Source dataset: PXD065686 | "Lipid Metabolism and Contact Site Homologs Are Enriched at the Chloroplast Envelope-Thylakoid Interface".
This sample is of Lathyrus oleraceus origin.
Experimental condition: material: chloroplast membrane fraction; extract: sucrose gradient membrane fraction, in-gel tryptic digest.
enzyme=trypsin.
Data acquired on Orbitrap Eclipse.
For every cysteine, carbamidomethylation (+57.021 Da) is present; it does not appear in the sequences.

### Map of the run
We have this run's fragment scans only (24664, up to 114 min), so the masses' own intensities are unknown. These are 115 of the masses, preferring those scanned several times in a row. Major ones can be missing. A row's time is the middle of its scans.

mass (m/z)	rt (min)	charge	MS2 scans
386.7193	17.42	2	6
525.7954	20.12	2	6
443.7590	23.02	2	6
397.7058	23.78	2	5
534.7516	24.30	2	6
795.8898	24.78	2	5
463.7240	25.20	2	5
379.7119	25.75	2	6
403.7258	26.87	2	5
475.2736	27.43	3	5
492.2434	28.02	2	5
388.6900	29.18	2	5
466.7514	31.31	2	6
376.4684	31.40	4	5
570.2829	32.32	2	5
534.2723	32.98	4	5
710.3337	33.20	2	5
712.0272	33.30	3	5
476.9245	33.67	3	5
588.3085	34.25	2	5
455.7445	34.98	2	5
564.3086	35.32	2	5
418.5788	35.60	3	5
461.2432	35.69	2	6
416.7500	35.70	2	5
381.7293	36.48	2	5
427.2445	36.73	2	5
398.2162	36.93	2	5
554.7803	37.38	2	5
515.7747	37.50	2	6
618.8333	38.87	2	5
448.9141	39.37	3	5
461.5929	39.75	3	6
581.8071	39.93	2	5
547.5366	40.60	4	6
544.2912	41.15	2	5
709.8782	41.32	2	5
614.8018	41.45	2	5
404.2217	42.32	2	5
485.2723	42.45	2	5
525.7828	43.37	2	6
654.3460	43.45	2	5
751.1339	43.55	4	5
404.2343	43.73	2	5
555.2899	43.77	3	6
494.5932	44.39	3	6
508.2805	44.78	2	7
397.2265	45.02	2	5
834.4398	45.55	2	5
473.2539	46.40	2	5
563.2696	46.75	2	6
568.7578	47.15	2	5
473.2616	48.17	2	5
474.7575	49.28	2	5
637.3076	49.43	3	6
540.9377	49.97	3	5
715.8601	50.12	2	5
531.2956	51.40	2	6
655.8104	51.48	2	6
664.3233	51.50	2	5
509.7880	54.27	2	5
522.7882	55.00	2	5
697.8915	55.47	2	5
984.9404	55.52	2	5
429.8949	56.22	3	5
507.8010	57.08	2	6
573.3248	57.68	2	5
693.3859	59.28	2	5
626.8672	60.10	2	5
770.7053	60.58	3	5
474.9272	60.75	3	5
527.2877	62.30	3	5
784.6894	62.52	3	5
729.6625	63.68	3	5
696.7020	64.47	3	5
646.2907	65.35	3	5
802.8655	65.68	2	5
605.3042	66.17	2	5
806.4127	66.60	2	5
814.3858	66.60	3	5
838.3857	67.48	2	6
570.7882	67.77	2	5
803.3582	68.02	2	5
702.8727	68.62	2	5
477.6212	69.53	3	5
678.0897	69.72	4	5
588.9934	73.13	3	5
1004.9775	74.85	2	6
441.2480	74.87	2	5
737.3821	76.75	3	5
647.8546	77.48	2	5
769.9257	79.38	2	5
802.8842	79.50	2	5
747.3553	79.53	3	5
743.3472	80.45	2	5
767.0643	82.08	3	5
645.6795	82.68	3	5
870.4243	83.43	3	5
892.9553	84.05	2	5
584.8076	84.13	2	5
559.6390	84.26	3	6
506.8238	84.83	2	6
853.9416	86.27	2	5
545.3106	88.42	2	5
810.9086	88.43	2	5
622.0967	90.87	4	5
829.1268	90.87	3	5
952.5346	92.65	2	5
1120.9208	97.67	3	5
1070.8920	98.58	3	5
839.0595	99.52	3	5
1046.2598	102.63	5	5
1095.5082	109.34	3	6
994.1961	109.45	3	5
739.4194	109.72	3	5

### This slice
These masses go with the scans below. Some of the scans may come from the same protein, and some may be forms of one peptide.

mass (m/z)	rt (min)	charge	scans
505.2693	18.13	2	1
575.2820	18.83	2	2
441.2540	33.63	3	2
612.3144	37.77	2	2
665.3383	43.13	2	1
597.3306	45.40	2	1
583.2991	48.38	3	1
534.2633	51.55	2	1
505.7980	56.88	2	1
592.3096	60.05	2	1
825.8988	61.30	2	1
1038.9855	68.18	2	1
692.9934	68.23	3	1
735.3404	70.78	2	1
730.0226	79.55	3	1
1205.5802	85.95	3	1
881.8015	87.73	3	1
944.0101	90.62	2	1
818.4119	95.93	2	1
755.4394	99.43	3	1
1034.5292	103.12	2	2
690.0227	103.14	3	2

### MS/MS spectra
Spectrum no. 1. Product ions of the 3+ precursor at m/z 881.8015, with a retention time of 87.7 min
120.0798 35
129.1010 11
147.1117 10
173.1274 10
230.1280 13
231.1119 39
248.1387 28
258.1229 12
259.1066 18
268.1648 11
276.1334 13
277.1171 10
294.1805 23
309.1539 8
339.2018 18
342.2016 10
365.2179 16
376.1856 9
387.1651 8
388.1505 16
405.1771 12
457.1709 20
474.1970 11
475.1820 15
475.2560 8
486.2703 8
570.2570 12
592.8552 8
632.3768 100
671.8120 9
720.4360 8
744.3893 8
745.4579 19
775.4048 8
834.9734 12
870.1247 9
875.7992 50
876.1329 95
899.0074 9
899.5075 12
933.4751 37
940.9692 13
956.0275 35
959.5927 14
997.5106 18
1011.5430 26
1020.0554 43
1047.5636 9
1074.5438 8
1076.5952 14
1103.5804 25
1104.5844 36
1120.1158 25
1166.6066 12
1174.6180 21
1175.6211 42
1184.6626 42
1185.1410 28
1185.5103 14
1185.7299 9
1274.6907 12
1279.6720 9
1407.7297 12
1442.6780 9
Peak assignments: y1 147.1117, y2 294.1805, y3 365.2179, y5++ 268.1648, y6 632.3768, y7 745.4579, y9 959.5927, y11++ 592.8552, y13++ 720.4360, y15++ 834.9734, y16++ 899.0074, y17++ 956.0275, y18++ 1020.0554, y19++ 1076.5952, y20++ 1120.1158, b2 276.1334, b3 405.1771, b21++ 1175.6211, y1-H2O 129.1010, y18-NH3++ 1011.5430, b2-H2O 258.1229, b2-NH3 259.1066, b3-H2O 387.1651, b3-NH3 388.1505, b4-H2O 474.1970, b4-NH3 475.1820, b11-H2O++ 671.8120, b12-NH3 1442.6780, b16-H2O++ 940.9692, b17-H2O++ 997.5106, b19-H2O++ 1074.5438, b21-H2O++ 1166.6066, a2 248.1387, p-H2O+++ 875.7992, p-NH3+++ 876.1329, internal FE 277.1171, internal PGLA 339.2018, internal PGLAF 486.2703, immonium F 120.0798, y16++ 13C 899.5075
Candidate sequences:
* QFESIQNQNDRVPQTLLPGLAFK, 0.99
Probable second peptide in the scan: IDIFVAGIGTGGTISGAGR (2+), giving b3 342.2016, y9 775.4048, y11 933.4751, y13 1103.5804, y14 1174.6180

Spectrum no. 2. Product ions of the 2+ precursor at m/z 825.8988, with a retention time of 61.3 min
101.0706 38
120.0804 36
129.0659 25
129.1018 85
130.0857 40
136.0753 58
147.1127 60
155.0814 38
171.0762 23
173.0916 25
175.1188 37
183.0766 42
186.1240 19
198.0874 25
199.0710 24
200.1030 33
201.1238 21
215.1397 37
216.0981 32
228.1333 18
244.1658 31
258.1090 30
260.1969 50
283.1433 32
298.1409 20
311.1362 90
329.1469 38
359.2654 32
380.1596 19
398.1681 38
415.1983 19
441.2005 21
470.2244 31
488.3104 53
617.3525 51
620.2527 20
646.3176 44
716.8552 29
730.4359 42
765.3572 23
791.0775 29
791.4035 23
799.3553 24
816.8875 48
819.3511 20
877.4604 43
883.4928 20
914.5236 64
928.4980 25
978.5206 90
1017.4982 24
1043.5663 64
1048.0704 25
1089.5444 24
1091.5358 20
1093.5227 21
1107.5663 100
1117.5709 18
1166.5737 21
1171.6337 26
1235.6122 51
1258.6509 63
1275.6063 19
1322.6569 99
Peak assignments: y1 147.1127, y2 260.1969, y3 359.2654, y4 488.3104, y5 617.3525, y6 730.4359, y7 877.4604, y8 978.5206, y9 1107.5663, y10 1235.6122, y11 1322.6569, b3 329.1469, y1-H2O 129.1018, y1-NH3 130.0857, y8-CH4SO 914.5236, y9-CH4SO 1043.5663, y9-H2O 1089.5444, y11-CH4SO 1258.6509, y12-H2O++ 716.8552, b2-H2O 183.0766, b3-H2O 311.1362, b4-H2O 398.1681, a2 173.0916, p-H2O++ 816.8875, internal QS-H2O 198.0874, internal AQ 200.1030, internal QS 216.0981, internal QE 258.1090, immonium Q 101.0706
Candidate sequences:
* EAQSQETM(ox)IEEVLK, 0.99

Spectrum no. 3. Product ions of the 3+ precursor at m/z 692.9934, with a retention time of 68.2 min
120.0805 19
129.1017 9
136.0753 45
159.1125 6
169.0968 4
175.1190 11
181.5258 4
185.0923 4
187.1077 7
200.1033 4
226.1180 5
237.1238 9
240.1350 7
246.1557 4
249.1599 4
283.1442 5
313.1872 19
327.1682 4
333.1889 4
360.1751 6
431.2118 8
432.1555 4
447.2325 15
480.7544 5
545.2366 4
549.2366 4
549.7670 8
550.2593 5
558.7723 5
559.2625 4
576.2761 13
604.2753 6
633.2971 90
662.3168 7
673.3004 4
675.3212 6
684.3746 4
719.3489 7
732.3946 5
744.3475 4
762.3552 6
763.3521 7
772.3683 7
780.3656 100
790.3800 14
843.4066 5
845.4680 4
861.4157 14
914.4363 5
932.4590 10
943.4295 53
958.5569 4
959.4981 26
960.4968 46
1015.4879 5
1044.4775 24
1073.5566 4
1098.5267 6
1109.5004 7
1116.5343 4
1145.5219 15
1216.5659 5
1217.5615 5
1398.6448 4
Peak assignments: y1 175.1190, y2 246.1557, y3 333.1889, y4 447.2325, y5 576.2761, y6 633.2971, y7 780.3656, y8 943.4295, y9 1044.4775, y10 1145.5219, y11 1216.5659, b2 187.1077, b6 549.2366, b7 662.3168, b8 719.3489, b9 790.3800, b10 861.4157, b11 932.4590, y7-H2O 762.3552, y14-NH3 1398.6448, b2-H2O 169.0968, b3-H2O 240.1350, b4-H2O 327.1682, b9-H2O 772.3683, b10-H2O 843.4066, b11-H2O 914.4363, b12-H2O 1015.4879, b13-H2O 1116.5343, a2 159.1125, internal GAA 200.1033, internal IGAA 313.1872, immonium F 120.0805, immonium Y 136.0753, y11 13C 1217.5615
Candidate sequences:
* VSASGM(ox)IGAAATTYFGENSAR, 0.99

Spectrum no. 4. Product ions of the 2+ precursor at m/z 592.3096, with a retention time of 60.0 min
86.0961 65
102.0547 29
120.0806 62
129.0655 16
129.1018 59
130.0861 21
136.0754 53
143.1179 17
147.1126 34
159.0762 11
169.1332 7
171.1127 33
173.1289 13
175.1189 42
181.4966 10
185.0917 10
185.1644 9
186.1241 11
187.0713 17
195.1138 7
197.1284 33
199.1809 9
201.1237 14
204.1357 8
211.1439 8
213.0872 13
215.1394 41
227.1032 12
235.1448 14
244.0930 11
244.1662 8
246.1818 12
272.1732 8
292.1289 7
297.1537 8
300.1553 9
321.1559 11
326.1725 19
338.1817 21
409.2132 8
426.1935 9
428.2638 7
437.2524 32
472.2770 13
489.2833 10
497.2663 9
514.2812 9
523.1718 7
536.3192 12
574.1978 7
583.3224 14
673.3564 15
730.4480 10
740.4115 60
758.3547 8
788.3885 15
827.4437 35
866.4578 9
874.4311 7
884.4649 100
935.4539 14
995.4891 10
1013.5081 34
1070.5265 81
Peak assignments: y1 175.1189, y2 338.1817, y3 437.2524, y4 536.3192, y6 740.4115, y7 827.4437, y8 884.4649, y9 1013.5081, y10 1070.5265, b2 171.1127, b3 300.1553, y2-NH3 321.1559, y8-H2O 866.4578, y9-H2O 995.4891, b5-H2O 426.1935, a2 143.1179, internal GE-CO 159.0762, internal GE 187.0713, internal GEG 244.0930, internal GSF 292.1289, immonium L/I 86.0961, immonium E 102.0547, immonium F 120.0806, immonium Y 136.0754
Candidate sequences:
* LGEGSFGVVYR, 0.99

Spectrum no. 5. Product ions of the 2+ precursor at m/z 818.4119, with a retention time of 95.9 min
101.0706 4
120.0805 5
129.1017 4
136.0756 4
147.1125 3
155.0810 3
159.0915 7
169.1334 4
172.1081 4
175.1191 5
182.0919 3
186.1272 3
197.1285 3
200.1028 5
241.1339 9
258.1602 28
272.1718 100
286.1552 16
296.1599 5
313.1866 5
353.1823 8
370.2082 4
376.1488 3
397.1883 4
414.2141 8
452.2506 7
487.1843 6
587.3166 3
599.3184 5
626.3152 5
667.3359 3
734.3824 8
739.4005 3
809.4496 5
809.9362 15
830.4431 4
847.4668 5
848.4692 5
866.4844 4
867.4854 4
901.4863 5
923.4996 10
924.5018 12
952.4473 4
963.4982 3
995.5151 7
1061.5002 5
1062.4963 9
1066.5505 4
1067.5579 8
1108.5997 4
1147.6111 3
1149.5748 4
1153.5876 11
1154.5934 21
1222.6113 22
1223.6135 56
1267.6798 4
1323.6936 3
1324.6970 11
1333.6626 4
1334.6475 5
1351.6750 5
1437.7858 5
Peak assignments: y1 175.1191, y2 272.1718, y5 587.3166, y6 734.3824, y7 847.4668, y10 1222.6113, b2 286.1552, b3 414.2141, y7-NH3 830.4431, b3-NH3 397.1883, a2 258.1602, internal PYD 376.1488, immonium Q 101.0706, immonium F 120.0805, immonium Y 136.0756, immonium W 159.0915, y7 13C 848.4692
Candidate sequences:
* WVQPYDIFLSDPR, 0.99

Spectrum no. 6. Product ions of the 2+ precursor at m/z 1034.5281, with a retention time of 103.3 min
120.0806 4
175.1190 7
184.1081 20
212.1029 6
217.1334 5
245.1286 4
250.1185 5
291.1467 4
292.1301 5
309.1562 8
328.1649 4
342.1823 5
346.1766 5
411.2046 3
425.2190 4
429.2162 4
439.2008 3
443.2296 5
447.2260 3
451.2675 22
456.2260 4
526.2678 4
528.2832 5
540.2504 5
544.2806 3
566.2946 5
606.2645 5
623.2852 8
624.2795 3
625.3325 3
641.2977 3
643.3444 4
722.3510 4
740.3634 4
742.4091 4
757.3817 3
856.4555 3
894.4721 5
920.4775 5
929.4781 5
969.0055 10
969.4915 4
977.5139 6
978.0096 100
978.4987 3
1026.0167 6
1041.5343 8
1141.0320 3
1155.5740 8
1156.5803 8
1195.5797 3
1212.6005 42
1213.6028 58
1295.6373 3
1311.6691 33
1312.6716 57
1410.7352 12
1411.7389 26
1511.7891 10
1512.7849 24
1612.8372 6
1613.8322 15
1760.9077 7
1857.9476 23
Peak assignments: y1 175.1190, y3 451.2675, y4 566.2946, y7 894.4721, y8 1041.5343, y9 1155.5740, y10 1212.6005, y11 1311.6691, y12 1410.7352, y13 1511.7891, y14 1612.8372, y17++ 977.5139, b2 212.1029, b3 309.1562, b4 456.2260, b7 757.3817, b8 856.4555, y10-NH3 1195.5797, y16-NH3++ 920.4775, y17-NH3++ 969.0055, b3-H2O 291.1467, b3-NH3 292.1301, b4-NH3 439.2008, b5-NH3 540.2504, b6-NH3 641.2977, b7-NH3 740.3634, b11-H2O 1156.5803, a2 184.1081, p-NH3++ 1026.0167, internal PFT-H2O 328.1649, internal PPF 342.1823, internal PFT 346.1766, internal PPFT 443.2296, internal PFTT 447.2260, internal PPFTT 544.2806, internal PPFTTV 643.3444, immonium F 120.0806, y10 13C 1213.6028
Candidate sequences:
* NPPFTTVVGNFNTLDYLR, 0.99

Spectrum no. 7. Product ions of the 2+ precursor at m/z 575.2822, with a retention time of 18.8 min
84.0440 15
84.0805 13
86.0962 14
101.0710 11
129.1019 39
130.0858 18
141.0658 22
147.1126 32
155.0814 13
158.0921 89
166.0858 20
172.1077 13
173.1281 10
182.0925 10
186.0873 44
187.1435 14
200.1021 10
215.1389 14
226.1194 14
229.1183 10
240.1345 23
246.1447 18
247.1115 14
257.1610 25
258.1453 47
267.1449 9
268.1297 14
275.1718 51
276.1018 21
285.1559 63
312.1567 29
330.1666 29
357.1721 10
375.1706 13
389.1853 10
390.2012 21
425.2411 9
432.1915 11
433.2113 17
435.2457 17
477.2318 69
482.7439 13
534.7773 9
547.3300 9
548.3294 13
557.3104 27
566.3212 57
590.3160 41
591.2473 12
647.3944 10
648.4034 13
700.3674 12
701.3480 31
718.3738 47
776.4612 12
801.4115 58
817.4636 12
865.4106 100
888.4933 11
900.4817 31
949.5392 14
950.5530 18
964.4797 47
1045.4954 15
Peak assignments: y1 147.1126, y2 275.1718, y3 390.2012, y4 477.2318, y5 590.3160, y6 718.3738, y7 865.4106, y7++ 433.2113, y8 964.4797, y8++ 482.7439, b2 186.0873, b3 285.1559, b4 432.1915, y1-H2O 129.1019, y1-NH3 130.0858, y2-NH3 258.1453, y6-H2O 700.3674, y6-NH3 701.3480, y7-CH4SO 801.4115, y8-CH4SO 900.4817, b3-H2O 267.1449, b3-NH3 268.1297, a2 158.0921, a3 257.1610, internal VM(ox) 247.1115, internal M(ox)Q 276.1018, internal VM(ox)Q 375.1706, internal M(ox)QL 389.1853, immonium Q-NH3 84.0440, immonium K-NH3 84.0805, immonium L/I 86.0962, immonium Q 101.0710
Candidate sequences:
* NAVM(ox)QLSDQK, 0.99

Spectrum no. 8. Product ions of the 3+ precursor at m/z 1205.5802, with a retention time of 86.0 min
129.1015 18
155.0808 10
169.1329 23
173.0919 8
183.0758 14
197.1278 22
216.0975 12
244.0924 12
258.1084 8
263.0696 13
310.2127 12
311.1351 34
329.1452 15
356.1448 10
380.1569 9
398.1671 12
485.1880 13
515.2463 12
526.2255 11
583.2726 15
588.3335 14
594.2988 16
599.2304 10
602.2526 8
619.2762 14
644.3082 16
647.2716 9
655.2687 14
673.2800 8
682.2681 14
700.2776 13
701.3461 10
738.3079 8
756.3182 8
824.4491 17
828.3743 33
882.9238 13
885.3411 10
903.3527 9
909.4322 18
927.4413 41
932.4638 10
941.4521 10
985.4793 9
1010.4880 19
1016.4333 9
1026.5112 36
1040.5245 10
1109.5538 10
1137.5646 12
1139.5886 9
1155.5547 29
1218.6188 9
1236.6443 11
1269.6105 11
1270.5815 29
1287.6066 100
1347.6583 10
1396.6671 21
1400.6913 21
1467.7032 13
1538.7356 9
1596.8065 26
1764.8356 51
Peak assignments: y5 588.3335, y8 932.4638, y11 1287.6066, y11++ 644.3082, y12 1400.6913, y14 1596.8065, b3 329.1452, b6 673.2800, y2-H2O 244.0924, y11-H2O 1269.6105, y11-NH3 1270.5815, b2-H2O 183.0758, b3-H2O 311.1351, b4-H2O 398.1671, b5-H2O 526.2255, b6-H2O 655.2687, b7-H2O 756.3182, b8-H2O 903.3527, b9-H2O 1016.4333, b20-H2O++ 1155.5547, a2 173.0919, internal PVL 310.2127, internal PEE 356.1448, internal PEEE 485.1880, internal KEEQ 515.2463, internal PEEEN 599.2304, internal PEEENT 700.2776
Candidate sequences:
* EAQSQETM(ox)IEEVLKEEQPVLPEEENTKVVEN, 0.60

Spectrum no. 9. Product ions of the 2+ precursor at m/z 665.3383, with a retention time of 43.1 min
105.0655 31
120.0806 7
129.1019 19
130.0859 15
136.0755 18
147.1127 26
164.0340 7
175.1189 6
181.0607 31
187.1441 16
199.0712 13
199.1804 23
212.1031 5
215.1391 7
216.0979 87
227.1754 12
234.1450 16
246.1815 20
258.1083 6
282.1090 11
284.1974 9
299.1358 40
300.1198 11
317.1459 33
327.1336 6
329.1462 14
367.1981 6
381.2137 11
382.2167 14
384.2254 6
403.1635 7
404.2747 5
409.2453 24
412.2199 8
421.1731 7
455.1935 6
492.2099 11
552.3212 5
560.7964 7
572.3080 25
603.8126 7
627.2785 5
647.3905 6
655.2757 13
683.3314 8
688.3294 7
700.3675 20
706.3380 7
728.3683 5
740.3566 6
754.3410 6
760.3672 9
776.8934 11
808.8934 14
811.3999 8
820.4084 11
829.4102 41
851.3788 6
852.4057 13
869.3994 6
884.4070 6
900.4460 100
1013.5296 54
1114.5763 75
Peak assignments: y1 147.1127, y2 246.1815, y3 409.2453, y4 572.3080, y5 700.3675, y6 829.4102, y7 900.4460, y8 1013.5296, y9 1114.5763, b2 216.0979, b3 317.1459, y1-H2O 129.1019, y1-NH3 130.0859, y6-H2O 811.3999, b2-NH3 199.0712, b3-H2O 299.1358, b3-NH3 300.1198, b4-H2O 412.2199, b7-H2O 740.3566, internal TL-CO 187.1441, internal TL 215.1391, internal EQ 258.1083, internal YY 327.1336, internal AEQ 329.1462, internal EQY-H2O 403.1635, internal EQY 421.1731, internal QYY 455.1935, internal AEQY 492.2099, immonium Y 136.0755
Candidate sequences:
* SQTLAEQYYVK, 0.99

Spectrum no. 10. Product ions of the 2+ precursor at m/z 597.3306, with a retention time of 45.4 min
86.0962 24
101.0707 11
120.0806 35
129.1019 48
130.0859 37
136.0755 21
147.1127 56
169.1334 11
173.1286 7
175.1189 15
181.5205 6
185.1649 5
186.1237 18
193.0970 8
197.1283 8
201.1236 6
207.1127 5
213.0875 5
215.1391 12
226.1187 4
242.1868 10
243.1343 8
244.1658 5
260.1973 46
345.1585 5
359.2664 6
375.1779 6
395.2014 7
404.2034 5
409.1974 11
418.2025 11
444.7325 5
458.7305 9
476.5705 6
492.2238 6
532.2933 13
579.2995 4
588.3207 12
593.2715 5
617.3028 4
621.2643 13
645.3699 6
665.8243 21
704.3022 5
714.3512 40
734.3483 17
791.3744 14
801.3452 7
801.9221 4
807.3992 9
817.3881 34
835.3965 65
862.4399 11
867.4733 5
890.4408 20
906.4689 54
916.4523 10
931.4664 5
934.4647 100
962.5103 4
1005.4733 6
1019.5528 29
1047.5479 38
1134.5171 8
Peak assignments: y1 147.1127, y2 260.1973, y3 359.2664, b4 492.2238, b5 621.2643, b6 734.3483, b7 835.3965, b7++ 418.2025, b8 934.4647, b9 1047.5479, y1-H2O 129.1019, y1-NH3 130.0859, y2-H2O 242.1868, b7-H2O 817.3881, b7-H2O++ 409.1974, b8-H2O 916.4523, b8-H2O++ 458.7305, a2 193.0970, a5 593.2715, a7 807.3992, a8 906.4689, a9 1019.5528, p-H2O++ 588.3207, internal TV-CO 173.1286, internal LT-H2O 197.1283, internal TV 201.1236, internal LT 215.1391, internal EL 243.1343, immonium L/I 86.0962, immonium Y 136.0755
Candidate sequences:
* GYRDELTVLK, 0.99

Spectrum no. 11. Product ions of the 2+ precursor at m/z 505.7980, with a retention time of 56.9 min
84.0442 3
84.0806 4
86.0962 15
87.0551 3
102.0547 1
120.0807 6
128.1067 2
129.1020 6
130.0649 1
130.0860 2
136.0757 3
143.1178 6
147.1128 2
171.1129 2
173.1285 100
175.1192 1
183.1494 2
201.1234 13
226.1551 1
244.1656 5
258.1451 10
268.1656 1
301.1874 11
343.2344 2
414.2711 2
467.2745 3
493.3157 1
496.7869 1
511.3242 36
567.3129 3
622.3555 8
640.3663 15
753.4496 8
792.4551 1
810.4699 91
Peak assignments: y1 147.1128, y2 244.1656, y3 301.1874, y4 414.2711, y5 511.3242, y6 640.3663, y7 753.4496, y8 810.4699, b2 201.1234, b3 258.1451, y1-H2O 129.1020, y1-NH3 130.0860, y2-H2O 226.1551, y6-H2O 622.3555, y8-H2O 792.4551, a2 173.1285, internal LG-CO 143.1178, internal LG 171.1129, internal PLG 268.1656, immonium E-H2O 84.0442, immonium K-NH3 84.0806, immonium L/I 86.0962, immonium E 102.0547
Candidate sequences:
* SLGLEPLGPK, 0.99

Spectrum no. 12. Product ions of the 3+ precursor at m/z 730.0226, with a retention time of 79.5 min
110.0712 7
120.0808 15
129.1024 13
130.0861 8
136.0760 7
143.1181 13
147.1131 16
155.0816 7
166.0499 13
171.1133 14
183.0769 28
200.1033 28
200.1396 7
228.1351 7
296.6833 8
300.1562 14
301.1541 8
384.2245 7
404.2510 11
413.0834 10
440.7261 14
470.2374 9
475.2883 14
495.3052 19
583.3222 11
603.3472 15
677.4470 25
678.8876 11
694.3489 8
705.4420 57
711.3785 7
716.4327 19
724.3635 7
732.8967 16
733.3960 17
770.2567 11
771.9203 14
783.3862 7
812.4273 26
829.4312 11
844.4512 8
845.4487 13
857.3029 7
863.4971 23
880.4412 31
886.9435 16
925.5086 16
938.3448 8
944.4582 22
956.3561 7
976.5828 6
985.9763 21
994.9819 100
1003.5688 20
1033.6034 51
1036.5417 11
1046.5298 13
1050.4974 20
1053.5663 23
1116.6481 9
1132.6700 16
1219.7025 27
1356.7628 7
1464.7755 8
Peak assignments: y1 147.1131, y4 404.2510, y5 475.2883, y6 603.3472, y7 716.4327, y8 863.4971, y9 976.5828, y10 1033.6034, y11 1132.6700, y12 1219.7025, y13 1356.7628, y13++ 678.8876, y15++ 771.9203, y16++ 829.4312, y17++ 886.9435, y18++ 944.4582, y19++ 994.9819, b2 200.1033, b3 301.1541, y1-H2O 129.1024, y1-NH3 130.0861, y19-H2O++ 985.9763, y20-NH3++ 1050.4974, b2-NH3 183.0769, internal GL-CO 143.1181, internal GL 171.1133, immonium H 110.0712, immonium F 120.0808
Candidate sequences:
* AQTDDDGEHSVGLFLQASGIK, 0.99

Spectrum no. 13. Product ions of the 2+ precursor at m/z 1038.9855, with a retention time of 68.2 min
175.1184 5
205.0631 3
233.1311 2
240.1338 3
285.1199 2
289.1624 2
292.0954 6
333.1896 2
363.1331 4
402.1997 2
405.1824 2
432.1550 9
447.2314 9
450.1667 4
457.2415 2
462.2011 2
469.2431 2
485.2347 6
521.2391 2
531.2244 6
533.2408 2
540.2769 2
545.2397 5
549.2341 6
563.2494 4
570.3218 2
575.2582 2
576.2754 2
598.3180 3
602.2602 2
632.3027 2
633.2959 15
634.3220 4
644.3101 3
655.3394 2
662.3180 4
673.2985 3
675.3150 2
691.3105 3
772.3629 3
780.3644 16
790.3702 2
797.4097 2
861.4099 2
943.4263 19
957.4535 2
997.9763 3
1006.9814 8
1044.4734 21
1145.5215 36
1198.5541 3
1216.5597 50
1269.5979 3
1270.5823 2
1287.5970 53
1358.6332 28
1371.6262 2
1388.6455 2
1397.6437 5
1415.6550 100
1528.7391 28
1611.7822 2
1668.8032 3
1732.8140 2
Same neutral mass as scan 3, at another charge and at about the same time. Shared peaks include that scan's y4, y5, y6, y7, y8, y9, y10 and y11.
Peak assignments: y1 175.1184, y3 333.1896, y4 447.2314, y5 576.2754, y6 633.2959, y7 780.3644, y8 943.4263, y9 1044.4734, y10 1145.5215, y11 1216.5597, y12 1287.5970, y13 1358.6332, y14 1415.6550, y15 1528.7391, b5 402.1997, b6 549.2341, b7 662.3180, b9 790.3702, b10 861.4099, y11-H2O 1198.5541, y12-H2O 1269.5979, y14-H2O 1397.6437, y16-CH4SO 1611.7822, y17-CH4SO 1668.8032, b3-H2O 240.1338, b6-CH4SO 485.2347, b6-H2O 531.2244, b7-CH4SO 598.3180, b8-CH4SO 655.3394, b9-H2O 772.3629, b10-CH4SO 797.4097, a6 521.2391, a7 634.3220, p-CH4SO++ 1006.9814, internal GM(ox) 205.0631, internal SGM(ox) 292.0954, internal ASGM(ox) 363.1331, internal SGM(ox)I 405.1824
Candidate sequences:
* VSASGM(ox)IGAAATTYFGENSAR, 0.99

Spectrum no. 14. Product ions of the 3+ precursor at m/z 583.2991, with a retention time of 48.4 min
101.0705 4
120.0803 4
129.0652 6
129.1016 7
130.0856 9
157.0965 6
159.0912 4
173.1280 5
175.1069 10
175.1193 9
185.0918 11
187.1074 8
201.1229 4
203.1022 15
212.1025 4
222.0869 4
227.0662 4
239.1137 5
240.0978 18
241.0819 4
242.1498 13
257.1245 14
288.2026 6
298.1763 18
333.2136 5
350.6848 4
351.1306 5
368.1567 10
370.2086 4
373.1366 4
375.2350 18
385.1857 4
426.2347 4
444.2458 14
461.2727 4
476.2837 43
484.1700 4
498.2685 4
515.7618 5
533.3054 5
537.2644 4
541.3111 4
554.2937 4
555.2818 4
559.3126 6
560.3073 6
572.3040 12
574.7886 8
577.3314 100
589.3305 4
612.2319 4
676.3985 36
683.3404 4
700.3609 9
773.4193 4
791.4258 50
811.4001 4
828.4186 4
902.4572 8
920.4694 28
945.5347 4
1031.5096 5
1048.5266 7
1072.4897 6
Peak assignments: y1 175.1193, y2 288.2026, y3 375.2350, y4 476.2837, y5 577.3314, y6 676.3985, y7 791.4258, y8 920.4694, y9 1048.5266, b2 203.1022, b4 444.2458, b5 572.3040, b6 700.3609, b7 828.4186, b9 1072.4897, y5-NH3 560.3073, y7-H2O 773.4193, y8-H2O 902.4572, y9-NH3 1031.5096, y9-H2O++ 515.7618, b2-H2O 185.0918, b3-H2O 298.1763, b4-H2O 426.2347, b5-H2O 554.2937, b5-NH3 555.2818, b6-NH3 683.3404, b7-NH3 811.4001, a2 175.1069, internal VT-CO 173.1280, internal VT 201.1229, internal LQ 242.1498, internal QQ 257.1245, internal LQQ 370.2086, internal QED 373.1366, internal QQQ 385.1857, internal LQQQ 498.2685, immonium Q 101.0705
Candidate sequences:
* TTLQQQQEDVTTSLR, 0.99

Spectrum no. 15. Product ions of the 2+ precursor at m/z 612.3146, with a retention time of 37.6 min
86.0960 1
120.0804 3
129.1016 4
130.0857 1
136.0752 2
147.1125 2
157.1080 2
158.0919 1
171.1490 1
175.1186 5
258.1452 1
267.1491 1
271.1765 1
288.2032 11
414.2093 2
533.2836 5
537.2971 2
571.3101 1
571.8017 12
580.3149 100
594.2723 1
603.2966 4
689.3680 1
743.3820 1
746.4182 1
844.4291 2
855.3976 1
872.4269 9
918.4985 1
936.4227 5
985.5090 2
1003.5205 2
Peak assignments: y1 175.1186, y2 288.2032, b3 414.2093, b7 936.4227, y1-H2O 157.1080, y1-NH3 158.0919, y2-NH3 271.1765, y6-CH4SO 746.4182, y8-CH4SO 1003.5205, b6-CH4SO 743.3820, b7-CH4SO 872.4269, b8-CH4SO 985.5090, p-CH4SO++ 580.3149, p-H2O++ 603.2966, immonium L/I 86.0960, immonium F 120.0804
Candidate sequences:
* RQEFM(ox)VELR, 0.90

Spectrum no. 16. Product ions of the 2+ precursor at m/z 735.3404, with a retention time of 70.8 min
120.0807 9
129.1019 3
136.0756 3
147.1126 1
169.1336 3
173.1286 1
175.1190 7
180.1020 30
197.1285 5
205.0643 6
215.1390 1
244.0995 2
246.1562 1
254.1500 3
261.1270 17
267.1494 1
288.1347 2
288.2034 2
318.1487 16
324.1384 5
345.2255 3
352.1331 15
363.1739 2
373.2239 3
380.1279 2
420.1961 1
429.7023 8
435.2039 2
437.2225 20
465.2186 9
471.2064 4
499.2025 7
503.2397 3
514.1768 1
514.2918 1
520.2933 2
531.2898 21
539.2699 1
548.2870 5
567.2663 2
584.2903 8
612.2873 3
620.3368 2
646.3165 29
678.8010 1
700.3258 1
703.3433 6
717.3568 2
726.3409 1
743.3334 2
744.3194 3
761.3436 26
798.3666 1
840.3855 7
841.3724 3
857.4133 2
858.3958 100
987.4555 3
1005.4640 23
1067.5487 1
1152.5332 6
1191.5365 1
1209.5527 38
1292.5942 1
Peak assignments: y1 175.1190, y2 246.1562, y3 345.2255, y5 531.2898, y6 646.3165, y7 761.3436, y8 858.3958, y8++ 429.7023, y9 1005.4640, y9++ 503.2397, y10 1152.5332, y11 1209.5527, y12++ 678.8010, b2 261.1270, b3 318.1487, b4 465.2186, b5 612.2873, y7-H2O 743.3334, y7-NH3 744.3194, y8-H2O 840.3855, y8-NH3 841.3724, y9-H2O 987.4555, y11-H2O 1191.5365, y12-CH4SO 1292.5942, b2-CH4SO 197.1285, b3-CH4SO 254.1500, b5-CH4SO 548.2870, a4 437.2225, a5 584.2903, p-CH4SO++ 703.3433, p-H2O++ 726.3409, internal M(ox)G 205.0643, internal M(ox)GF 352.1331, internal M(ox)GFF 499.2025, internal PN(deam)DGE 514.1768, immonium F 120.0807
Candidate sequences:
* IM(ox)GFFPN(deam)DGEVAR, 0.99

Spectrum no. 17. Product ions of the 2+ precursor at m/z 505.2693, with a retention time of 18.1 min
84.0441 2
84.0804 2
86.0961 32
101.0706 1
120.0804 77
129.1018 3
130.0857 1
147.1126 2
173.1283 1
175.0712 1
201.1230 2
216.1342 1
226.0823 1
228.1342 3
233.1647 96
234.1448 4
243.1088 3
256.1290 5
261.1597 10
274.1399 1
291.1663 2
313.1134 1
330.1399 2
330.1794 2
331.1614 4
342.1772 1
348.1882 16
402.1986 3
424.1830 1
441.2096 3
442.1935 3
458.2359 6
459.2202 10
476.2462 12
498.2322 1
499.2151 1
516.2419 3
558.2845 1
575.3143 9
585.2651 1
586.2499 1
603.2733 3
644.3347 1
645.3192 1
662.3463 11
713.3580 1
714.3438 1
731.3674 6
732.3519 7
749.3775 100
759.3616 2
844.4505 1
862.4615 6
Peak assignments: y1 147.1126, y2 234.1448, y4 476.2462, y5 575.3143, y7 749.3775, y8 862.4615, b2 261.1597, b3 348.1882, b6 662.3463, y1-H2O 129.1018, y1-NH3 130.0857, y2-H2O 216.1342, y3-NH3 331.1614, y4-H2O 458.2359, y4-NH3 459.2202, y5-NH3 558.2845, y7-H2O 731.3674, y7-NH3 732.3519, y8-H2O 844.4505, b3-H2O 330.1794, b6-H2O 644.3347, b6-NH3 645.3192, b7-NH3 759.3616, a2 233.1647, internal IS-CO 173.1283, internal SS 175.0712, internal IS 201.1230, internal VQ 228.1342, internal QN 243.1088, internal SSV-H2O 256.1290, internal SSV 274.1399, internal QNS 330.1399, internal VQN 342.1772, internal SSVQ 402.1986, immonium Q-NH3 84.0441, immonium K-NH3 84.0804, immonium L/I 86.0961, immonium Q 101.0706, immonium F 120.0804
Candidate sequences:
* FISSVQNSK, 0.99

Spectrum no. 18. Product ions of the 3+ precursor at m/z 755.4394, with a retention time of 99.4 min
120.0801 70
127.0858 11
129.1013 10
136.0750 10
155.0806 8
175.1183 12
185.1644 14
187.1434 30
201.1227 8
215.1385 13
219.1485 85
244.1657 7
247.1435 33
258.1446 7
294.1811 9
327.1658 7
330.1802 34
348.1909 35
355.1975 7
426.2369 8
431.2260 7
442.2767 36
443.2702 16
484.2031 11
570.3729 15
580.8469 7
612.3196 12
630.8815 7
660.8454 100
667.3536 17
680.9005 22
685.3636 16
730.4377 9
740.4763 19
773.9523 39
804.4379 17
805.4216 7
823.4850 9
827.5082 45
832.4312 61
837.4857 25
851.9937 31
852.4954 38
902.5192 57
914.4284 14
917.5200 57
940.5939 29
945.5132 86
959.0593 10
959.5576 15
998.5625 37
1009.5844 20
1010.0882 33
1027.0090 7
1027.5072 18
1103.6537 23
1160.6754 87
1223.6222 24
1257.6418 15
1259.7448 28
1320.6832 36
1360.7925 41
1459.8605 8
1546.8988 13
Peak assignments: y1 175.1183, y4 442.2767, y5 570.3729, y7 740.4763, y8 827.5082, y9 940.5939, y10 1103.6537, y11 1160.6754, y11++ 580.8469, y12 1259.7448, y13 1360.7925, y13++ 680.9005, y14 1459.8605, y14++ 730.4377, y15 1546.8988, y15++ 773.9523, y16++ 823.4850, y17++ 851.9937, y18++ 902.5192, y19++ 959.0593, y20++ 1009.5844, b2 247.1435, b3 348.1909, b3-H2O 330.1802, a2 219.1485, internal PG-CO 127.0858, internal PG 155.0806, internal TI-CO 187.1434, internal VT 201.1227, internal TI 215.1385, internal TGV 258.1446, immonium F 120.0801, immonium Y 136.0750, y17++ 13C 852.4954, y19++ 13C 959.5576, y20++ 13C 1010.0882
Candidate sequences:
* FVTITGVSVTVGYLSGIKPGIR, 0.99

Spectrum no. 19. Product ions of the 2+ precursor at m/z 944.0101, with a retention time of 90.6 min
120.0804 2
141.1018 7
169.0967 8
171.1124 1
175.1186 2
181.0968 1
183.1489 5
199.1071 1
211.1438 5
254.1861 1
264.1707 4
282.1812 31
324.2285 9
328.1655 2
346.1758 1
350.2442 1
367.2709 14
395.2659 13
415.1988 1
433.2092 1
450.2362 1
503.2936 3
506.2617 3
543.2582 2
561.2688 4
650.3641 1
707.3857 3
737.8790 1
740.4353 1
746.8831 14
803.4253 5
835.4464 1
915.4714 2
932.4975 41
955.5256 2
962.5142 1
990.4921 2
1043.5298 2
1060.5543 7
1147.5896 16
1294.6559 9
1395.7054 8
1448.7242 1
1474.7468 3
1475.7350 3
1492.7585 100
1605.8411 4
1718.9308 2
Peak assignments: y1 175.1186, y4 503.2936, y5 650.3641, y6 707.3857, y7 835.4464, y8 932.4975, y9 1060.5543, y10 1147.5896, y11 1294.6559, y12 1395.7054, y13 1492.7585, y13++ 746.8831, y14 1605.8411, y14++ 803.4253, y15 1718.9308, b2 169.0967, b3 282.1812, b4 395.2659, b7 740.4353, b9 955.5256, y8-NH3 915.4714, y9-NH3 1043.5298, y13-H2O 1474.7468, y13-NH3 1475.7350, y13-H2O++ 737.8790, b3-H2O 264.1707, a2 141.1018, a3 254.1861, a4 367.2709, internal PT-CO 171.1124, internal PT-H2O 181.0968, internal PL-CO 183.1489, internal PT 199.1071, internal PL 211.1438, internal PLL 324.2285, internal PTF-H2O 328.1655, internal PTF 346.1758, internal PTFS 433.2092, internal PTFSQ 561.2688, immonium F 120.0804
Candidate sequences:
* APLLPTFSQPQGFSLQR, 0.99

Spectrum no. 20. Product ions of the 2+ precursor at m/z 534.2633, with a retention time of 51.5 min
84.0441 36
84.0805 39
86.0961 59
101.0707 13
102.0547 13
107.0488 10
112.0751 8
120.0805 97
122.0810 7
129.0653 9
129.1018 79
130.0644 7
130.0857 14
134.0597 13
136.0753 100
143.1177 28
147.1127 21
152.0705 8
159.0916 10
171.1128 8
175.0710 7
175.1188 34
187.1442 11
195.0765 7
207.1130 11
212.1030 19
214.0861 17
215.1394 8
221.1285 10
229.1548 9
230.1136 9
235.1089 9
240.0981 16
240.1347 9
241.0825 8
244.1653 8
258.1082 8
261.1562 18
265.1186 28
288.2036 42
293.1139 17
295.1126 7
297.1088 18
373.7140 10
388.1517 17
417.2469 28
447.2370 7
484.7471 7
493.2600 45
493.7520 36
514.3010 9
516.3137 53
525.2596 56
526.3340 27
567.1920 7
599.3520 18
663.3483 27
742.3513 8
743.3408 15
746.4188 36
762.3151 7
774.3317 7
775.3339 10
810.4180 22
Compared with scan 15, the neutral mass is about 156.10 Da lighter. Recurring here: that scan's y1 and y2. Moved by the same mass: that scan's b3 to 258.1082 (b2 here).
Peak assignments: y1 175.1188, y2 288.2036, y3 417.2469, y4 516.3137, y5 663.3483, y6 810.4180, b2 258.1082, y5-CH4SO 599.3520, y6-CH4SO 746.4188, b2-H2O 240.0981, b2-NH3 241.0825, b3-NH3 388.1517, b6-H2O 762.3151, a1 101.0707, a2 230.1136, p-H2O++ 525.2596, immonium E-H2O 84.0441, immonium L/I 86.0961, immonium E 102.0547, immonium F 120.0805
Candidate sequences:
* QEFM(ox)VELR, 0.99

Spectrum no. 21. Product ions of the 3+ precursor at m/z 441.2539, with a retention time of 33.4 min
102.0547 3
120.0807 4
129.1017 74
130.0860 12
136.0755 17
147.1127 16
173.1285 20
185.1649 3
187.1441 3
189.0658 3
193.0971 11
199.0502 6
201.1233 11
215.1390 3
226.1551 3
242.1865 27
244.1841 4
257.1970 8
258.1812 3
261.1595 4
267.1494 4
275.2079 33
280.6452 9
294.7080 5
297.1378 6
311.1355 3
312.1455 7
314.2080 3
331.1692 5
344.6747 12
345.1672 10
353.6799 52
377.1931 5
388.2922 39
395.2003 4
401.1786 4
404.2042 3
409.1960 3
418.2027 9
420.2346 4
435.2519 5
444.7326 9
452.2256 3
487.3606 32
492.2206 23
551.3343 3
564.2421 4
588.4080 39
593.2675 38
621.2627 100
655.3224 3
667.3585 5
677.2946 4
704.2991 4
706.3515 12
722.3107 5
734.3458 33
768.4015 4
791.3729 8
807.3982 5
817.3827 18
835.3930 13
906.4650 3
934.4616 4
Relative to scan 10, this peptide measures about 128.09 Da heavier. Shared peaks include scan 10's b4, b5, b6, b7, b7++, b8 and y1. Shifted by that mass: that scan's y2 to 388.2922 (y3 here), y3 to 487.3606 (y4 here).
Peak assignments: y1 147.1127, y2 275.2079, y3 388.2922, y4 487.3606, y4++ 244.1841, y5 588.4080, y5++ 294.7080, y9++ 551.3343, b3 377.1931, b4 492.2206, b5 621.2627, b5++ 311.1355, b6 734.3458, b7 835.3930, b7++ 418.2027, b8 934.4616, y1-H2O 129.1017, y1-NH3 130.0860, y2-H2O 257.1970, y2-NH3 258.1812, b7-H2O 817.3827, b7-H2O++ 409.1960, a2 193.0971, a5 593.2675, a6 706.3515, a7 807.3982, a8 906.4650, p-H2O+++ 435.2519, internal TV-CO 173.1285, internal LT-CO 187.1441, internal TV 201.1233, internal LT 215.1390, internal LK 242.1865, internal LTV 314.2080, internal RDE 401.1786, internal YRDE 564.2421, immonium E 102.0547, immonium Y 136.0755
Candidate sequences:
* GYRDELTVLKK, 0.99

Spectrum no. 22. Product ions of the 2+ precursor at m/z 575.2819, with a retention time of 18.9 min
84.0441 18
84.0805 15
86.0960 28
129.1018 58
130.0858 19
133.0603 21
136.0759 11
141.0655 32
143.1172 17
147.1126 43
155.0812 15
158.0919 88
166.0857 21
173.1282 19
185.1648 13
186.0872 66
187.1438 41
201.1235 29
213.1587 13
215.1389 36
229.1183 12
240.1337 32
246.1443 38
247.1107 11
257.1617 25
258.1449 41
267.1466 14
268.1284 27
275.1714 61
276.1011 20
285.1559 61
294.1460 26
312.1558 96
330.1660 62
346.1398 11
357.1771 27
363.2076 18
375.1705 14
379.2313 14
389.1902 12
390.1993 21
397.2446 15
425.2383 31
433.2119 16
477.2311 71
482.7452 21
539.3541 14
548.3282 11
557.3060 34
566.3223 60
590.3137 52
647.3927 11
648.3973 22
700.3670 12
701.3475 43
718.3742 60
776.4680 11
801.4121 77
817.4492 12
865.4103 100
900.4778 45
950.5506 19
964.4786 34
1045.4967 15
The same precursor as scan 7 and at about the same time. The peaks in common include scan 7's y3, y4, y5, y6, y7, y7++, y8 and y8++.
Peak assignments: y1 147.1126, y2 275.1714, y3 390.1993, y4 477.2311, y5 590.3137, y6 718.3742, y7 865.4103, y7++ 433.2119, y8 964.4786, y8++ 482.7452, b2 186.0872, b3 285.1559, y1-H2O 129.1018, y1-NH3 130.0858, y2-NH3 258.1449, y6-H2O 700.3670, y6-NH3 701.3475, y7-CH4SO 801.4121, y8-CH4SO 900.4778, b3-H2O 267.1466, b3-NH3 268.1284, a2 158.0919, a3 257.1617, internal LS-CO 173.1282, internal LS 201.1235, internal VM(ox) 247.1107, internal M(ox)Q 276.1011, internal VM(ox)Q 375.1705, immonium Q-NH3 84.0441, immonium K-NH3 84.0805, immonium L/I 86.0960
Candidate sequences:
* NAVM(ox)QLSDQK, 0.99

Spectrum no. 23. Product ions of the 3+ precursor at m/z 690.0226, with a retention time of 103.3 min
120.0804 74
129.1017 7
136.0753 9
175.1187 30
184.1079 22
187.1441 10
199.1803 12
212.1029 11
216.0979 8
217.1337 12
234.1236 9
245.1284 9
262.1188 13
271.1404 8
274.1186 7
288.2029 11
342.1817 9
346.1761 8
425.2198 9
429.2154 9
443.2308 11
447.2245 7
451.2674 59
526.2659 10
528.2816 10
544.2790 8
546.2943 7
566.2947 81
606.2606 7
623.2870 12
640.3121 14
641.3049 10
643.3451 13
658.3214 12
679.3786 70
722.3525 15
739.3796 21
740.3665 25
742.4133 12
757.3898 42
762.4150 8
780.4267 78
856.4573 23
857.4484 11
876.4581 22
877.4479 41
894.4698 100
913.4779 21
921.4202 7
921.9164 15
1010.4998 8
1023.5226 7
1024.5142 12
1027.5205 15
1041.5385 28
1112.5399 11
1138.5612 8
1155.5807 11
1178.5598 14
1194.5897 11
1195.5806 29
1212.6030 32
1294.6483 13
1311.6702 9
The same neutral mass as scan 6, in a different charge state and at about the same time. The peaks in common include that scan's y1, y3, y4, y7, y8, y9, y10 and y11.
Peak assignments: y1 175.1187, y2 288.2029, y3 451.2674, y4 566.2947, y5 679.3786, y6 780.4267, y7 894.4698, y8 1041.5385, y9 1155.5807, y10 1212.6030, y11 1311.6702, b2 212.1029, b6 658.3214, b7 757.3898, b8 856.4573, b9 913.4779, b10 1027.5205, y6-H2O 762.4150, y7-H2O 876.4581, y7-NH3 877.4479, y8-H2O 1023.5226, y8-NH3 1024.5142, y9-NH3 1138.5612, y10-H2O 1194.5897, y10-NH3 1195.5806, y11-NH3 1294.6483, b6-H2O 640.3121, b7-H2O 739.3796, b7-NH3 740.3665, b10-NH3 1010.4998, a2 184.1079, internal NT 216.0979, internal PF-CO 217.1337, internal NF-CO 234.1236, internal PF 245.1284, internal NF 262.1188, internal VGN 271.1404, internal PPF 342.1817, internal PFT 346.1761, internal PPFT 443.2308, internal PFTT 447.2245, internal PPFTT 544.2790, internal PFTTV 546.2943, internal PPFTTV 643.3451, immonium F 120.0804, immonium Y 136.0753
Candidate sequences:
* NPPFTTVVGNFNTLDYLR, 0.99

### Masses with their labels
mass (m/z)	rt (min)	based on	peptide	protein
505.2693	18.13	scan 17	FISSVQNSK	Protein TRIGALACTOSYLDIACYLGLYCEROL 4, chloroplastic (A0A9D5BMH1)
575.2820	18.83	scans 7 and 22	NAVM(ox)QLSDQK	Toprim domain-containing protein (A0A9D5BND9)
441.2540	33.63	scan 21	GYRDELTVLKK	Uncharacterized protein (A0A9D5BMM8)
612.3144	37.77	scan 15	RQEFM(ox)VELR	Protein TRIGALACTOSYLDIACYLGLYCEROL 4, chloroplastic (A0A9D5BMH1)
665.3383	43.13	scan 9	SQTLAEQYYVK	Cytochrome c oxidase subunit 6b-1 (A0A9D4YBY6)
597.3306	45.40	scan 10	GYRDELTVLK	Uncharacterized protein (A0A9D5BMM8)
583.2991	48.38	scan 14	TTLQQQQEDVTTSLR	Uncharacterized protein (A0A9D5BMM8)
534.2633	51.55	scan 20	QEFM(ox)VELR	Protein TRIGALACTOSYLDIACYLGLYCEROL 4, chloroplastic (A0A9D5BMH1)
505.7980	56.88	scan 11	SLGLEPLGPK	Toprim domain-containing protein (A0A9D5BND9)
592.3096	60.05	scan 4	LGEGSFGVVYR	non-specific serine/threonine protein kinase (A0A9D5B780)
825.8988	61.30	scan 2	EAQSQETM(ox)IEEVLK	Uncharacterized protein (A0A9D5BMM8)
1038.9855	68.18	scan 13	VSASGM(ox)IGAAATTYFGENSAR	Protein TRIGALACTOSYLDIACYLGLYCEROL 4, chloroplastic (A0A9D5BMH1)
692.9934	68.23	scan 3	VSASGM(ox)IGAAATTYFGENSAR	Protein TRIGALACTOSYLDIACYLGLYCEROL 4, chloroplastic (A0A9D5BMH1)
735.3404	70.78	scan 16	IM(ox)GFFPN(deam)DGEVAR	NADH-ubiquinone oxidoreductase 21kDa subunit N-terminal domain-containing protein (A0A9D5BNZ0)
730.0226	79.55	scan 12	AQTDDDGEHSVGLFLQASGIK	Protein TRIGALACTOSYLDIACYLGLYCEROL 4, chloroplastic (A0A9D5BMH1)
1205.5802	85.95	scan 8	EAQSQETM(ox)IEEVLKEEQPVLPEEENTKVVEN (uncertain)	Uncharacterized protein (A0A9D5BMM8), if the peptide is right
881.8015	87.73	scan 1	QFESIQNQNDRVPQTLLPGLAFK	Protein TRIGALACTOSYLDIACYLGLYCEROL 4, chloroplastic (A0A9D5BMH1)
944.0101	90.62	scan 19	APLLPTFSQPQGFSLQR	Protein TRIGALACTOSYLDIACYLGLYCEROL 4, chloroplastic (A0A9D5BMH1)
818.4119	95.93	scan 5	WVQPYDIFLSDPR	Protein TRIGALACTOSYLDIACYLGLYCEROL 4, chloroplastic (A0A9D5BMH1)
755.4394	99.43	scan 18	FVTITGVSVTVGYLSGIKPGIR	NADH-ubiquinone oxidoreductase 21kDa subunit N-terminal domain-containing protein (A0A9D5BNZ0)
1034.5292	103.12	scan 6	NPPFTTVVGNFNTLDYLR	NADH-ubiquinone oxidoreductase 21kDa subunit N-terminal domain-containing protein (A0A9D5BNZ0)
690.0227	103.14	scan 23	NPPFTTVVGNFNTLDYLR	NADH-ubiquinone oxidoreductase 21kDa subunit N-terminal domain-containing protein (A0A9D5BNZ0)

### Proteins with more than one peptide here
- Scans 1, 3, 5, 12, 13, 15, 17, 19 and 20: 8 peptides of Protein TRIGALACTOSYLDIACYLGLYCEROL 4, chloroplastic (KIW84_014172, A0A9D5BMH1). These scans cover residues 61-77, 100-108, 332-354, 375-429 and 560-568 of its 572 residues.
- Scans 2, 10, 14 and 21: 4 peptides of Uncharacterized protein (KIW84_014266, A0A9D5BMM8). These scans cover residues 90-100, 118-132 and 145-158 of its 175 residues. Scan 8 may belong here too.
- Scans 6, 16, 18 and 23: 3 peptides of NADH-ubiquinone oxidoreductase 21kDa subunit N-terminal domain-containing protein (KIW84_014778, A0A9D5BNZ0). These scans cover residues 19-58 and 85-97 of its 101 residues.
- Scans 7, 11 and 22: 2 peptides of Toprim domain-containing protein (KIW84_014533, A0A9D5BND9). These scans cover residues 149-158 and 176-185 of its 362 residues.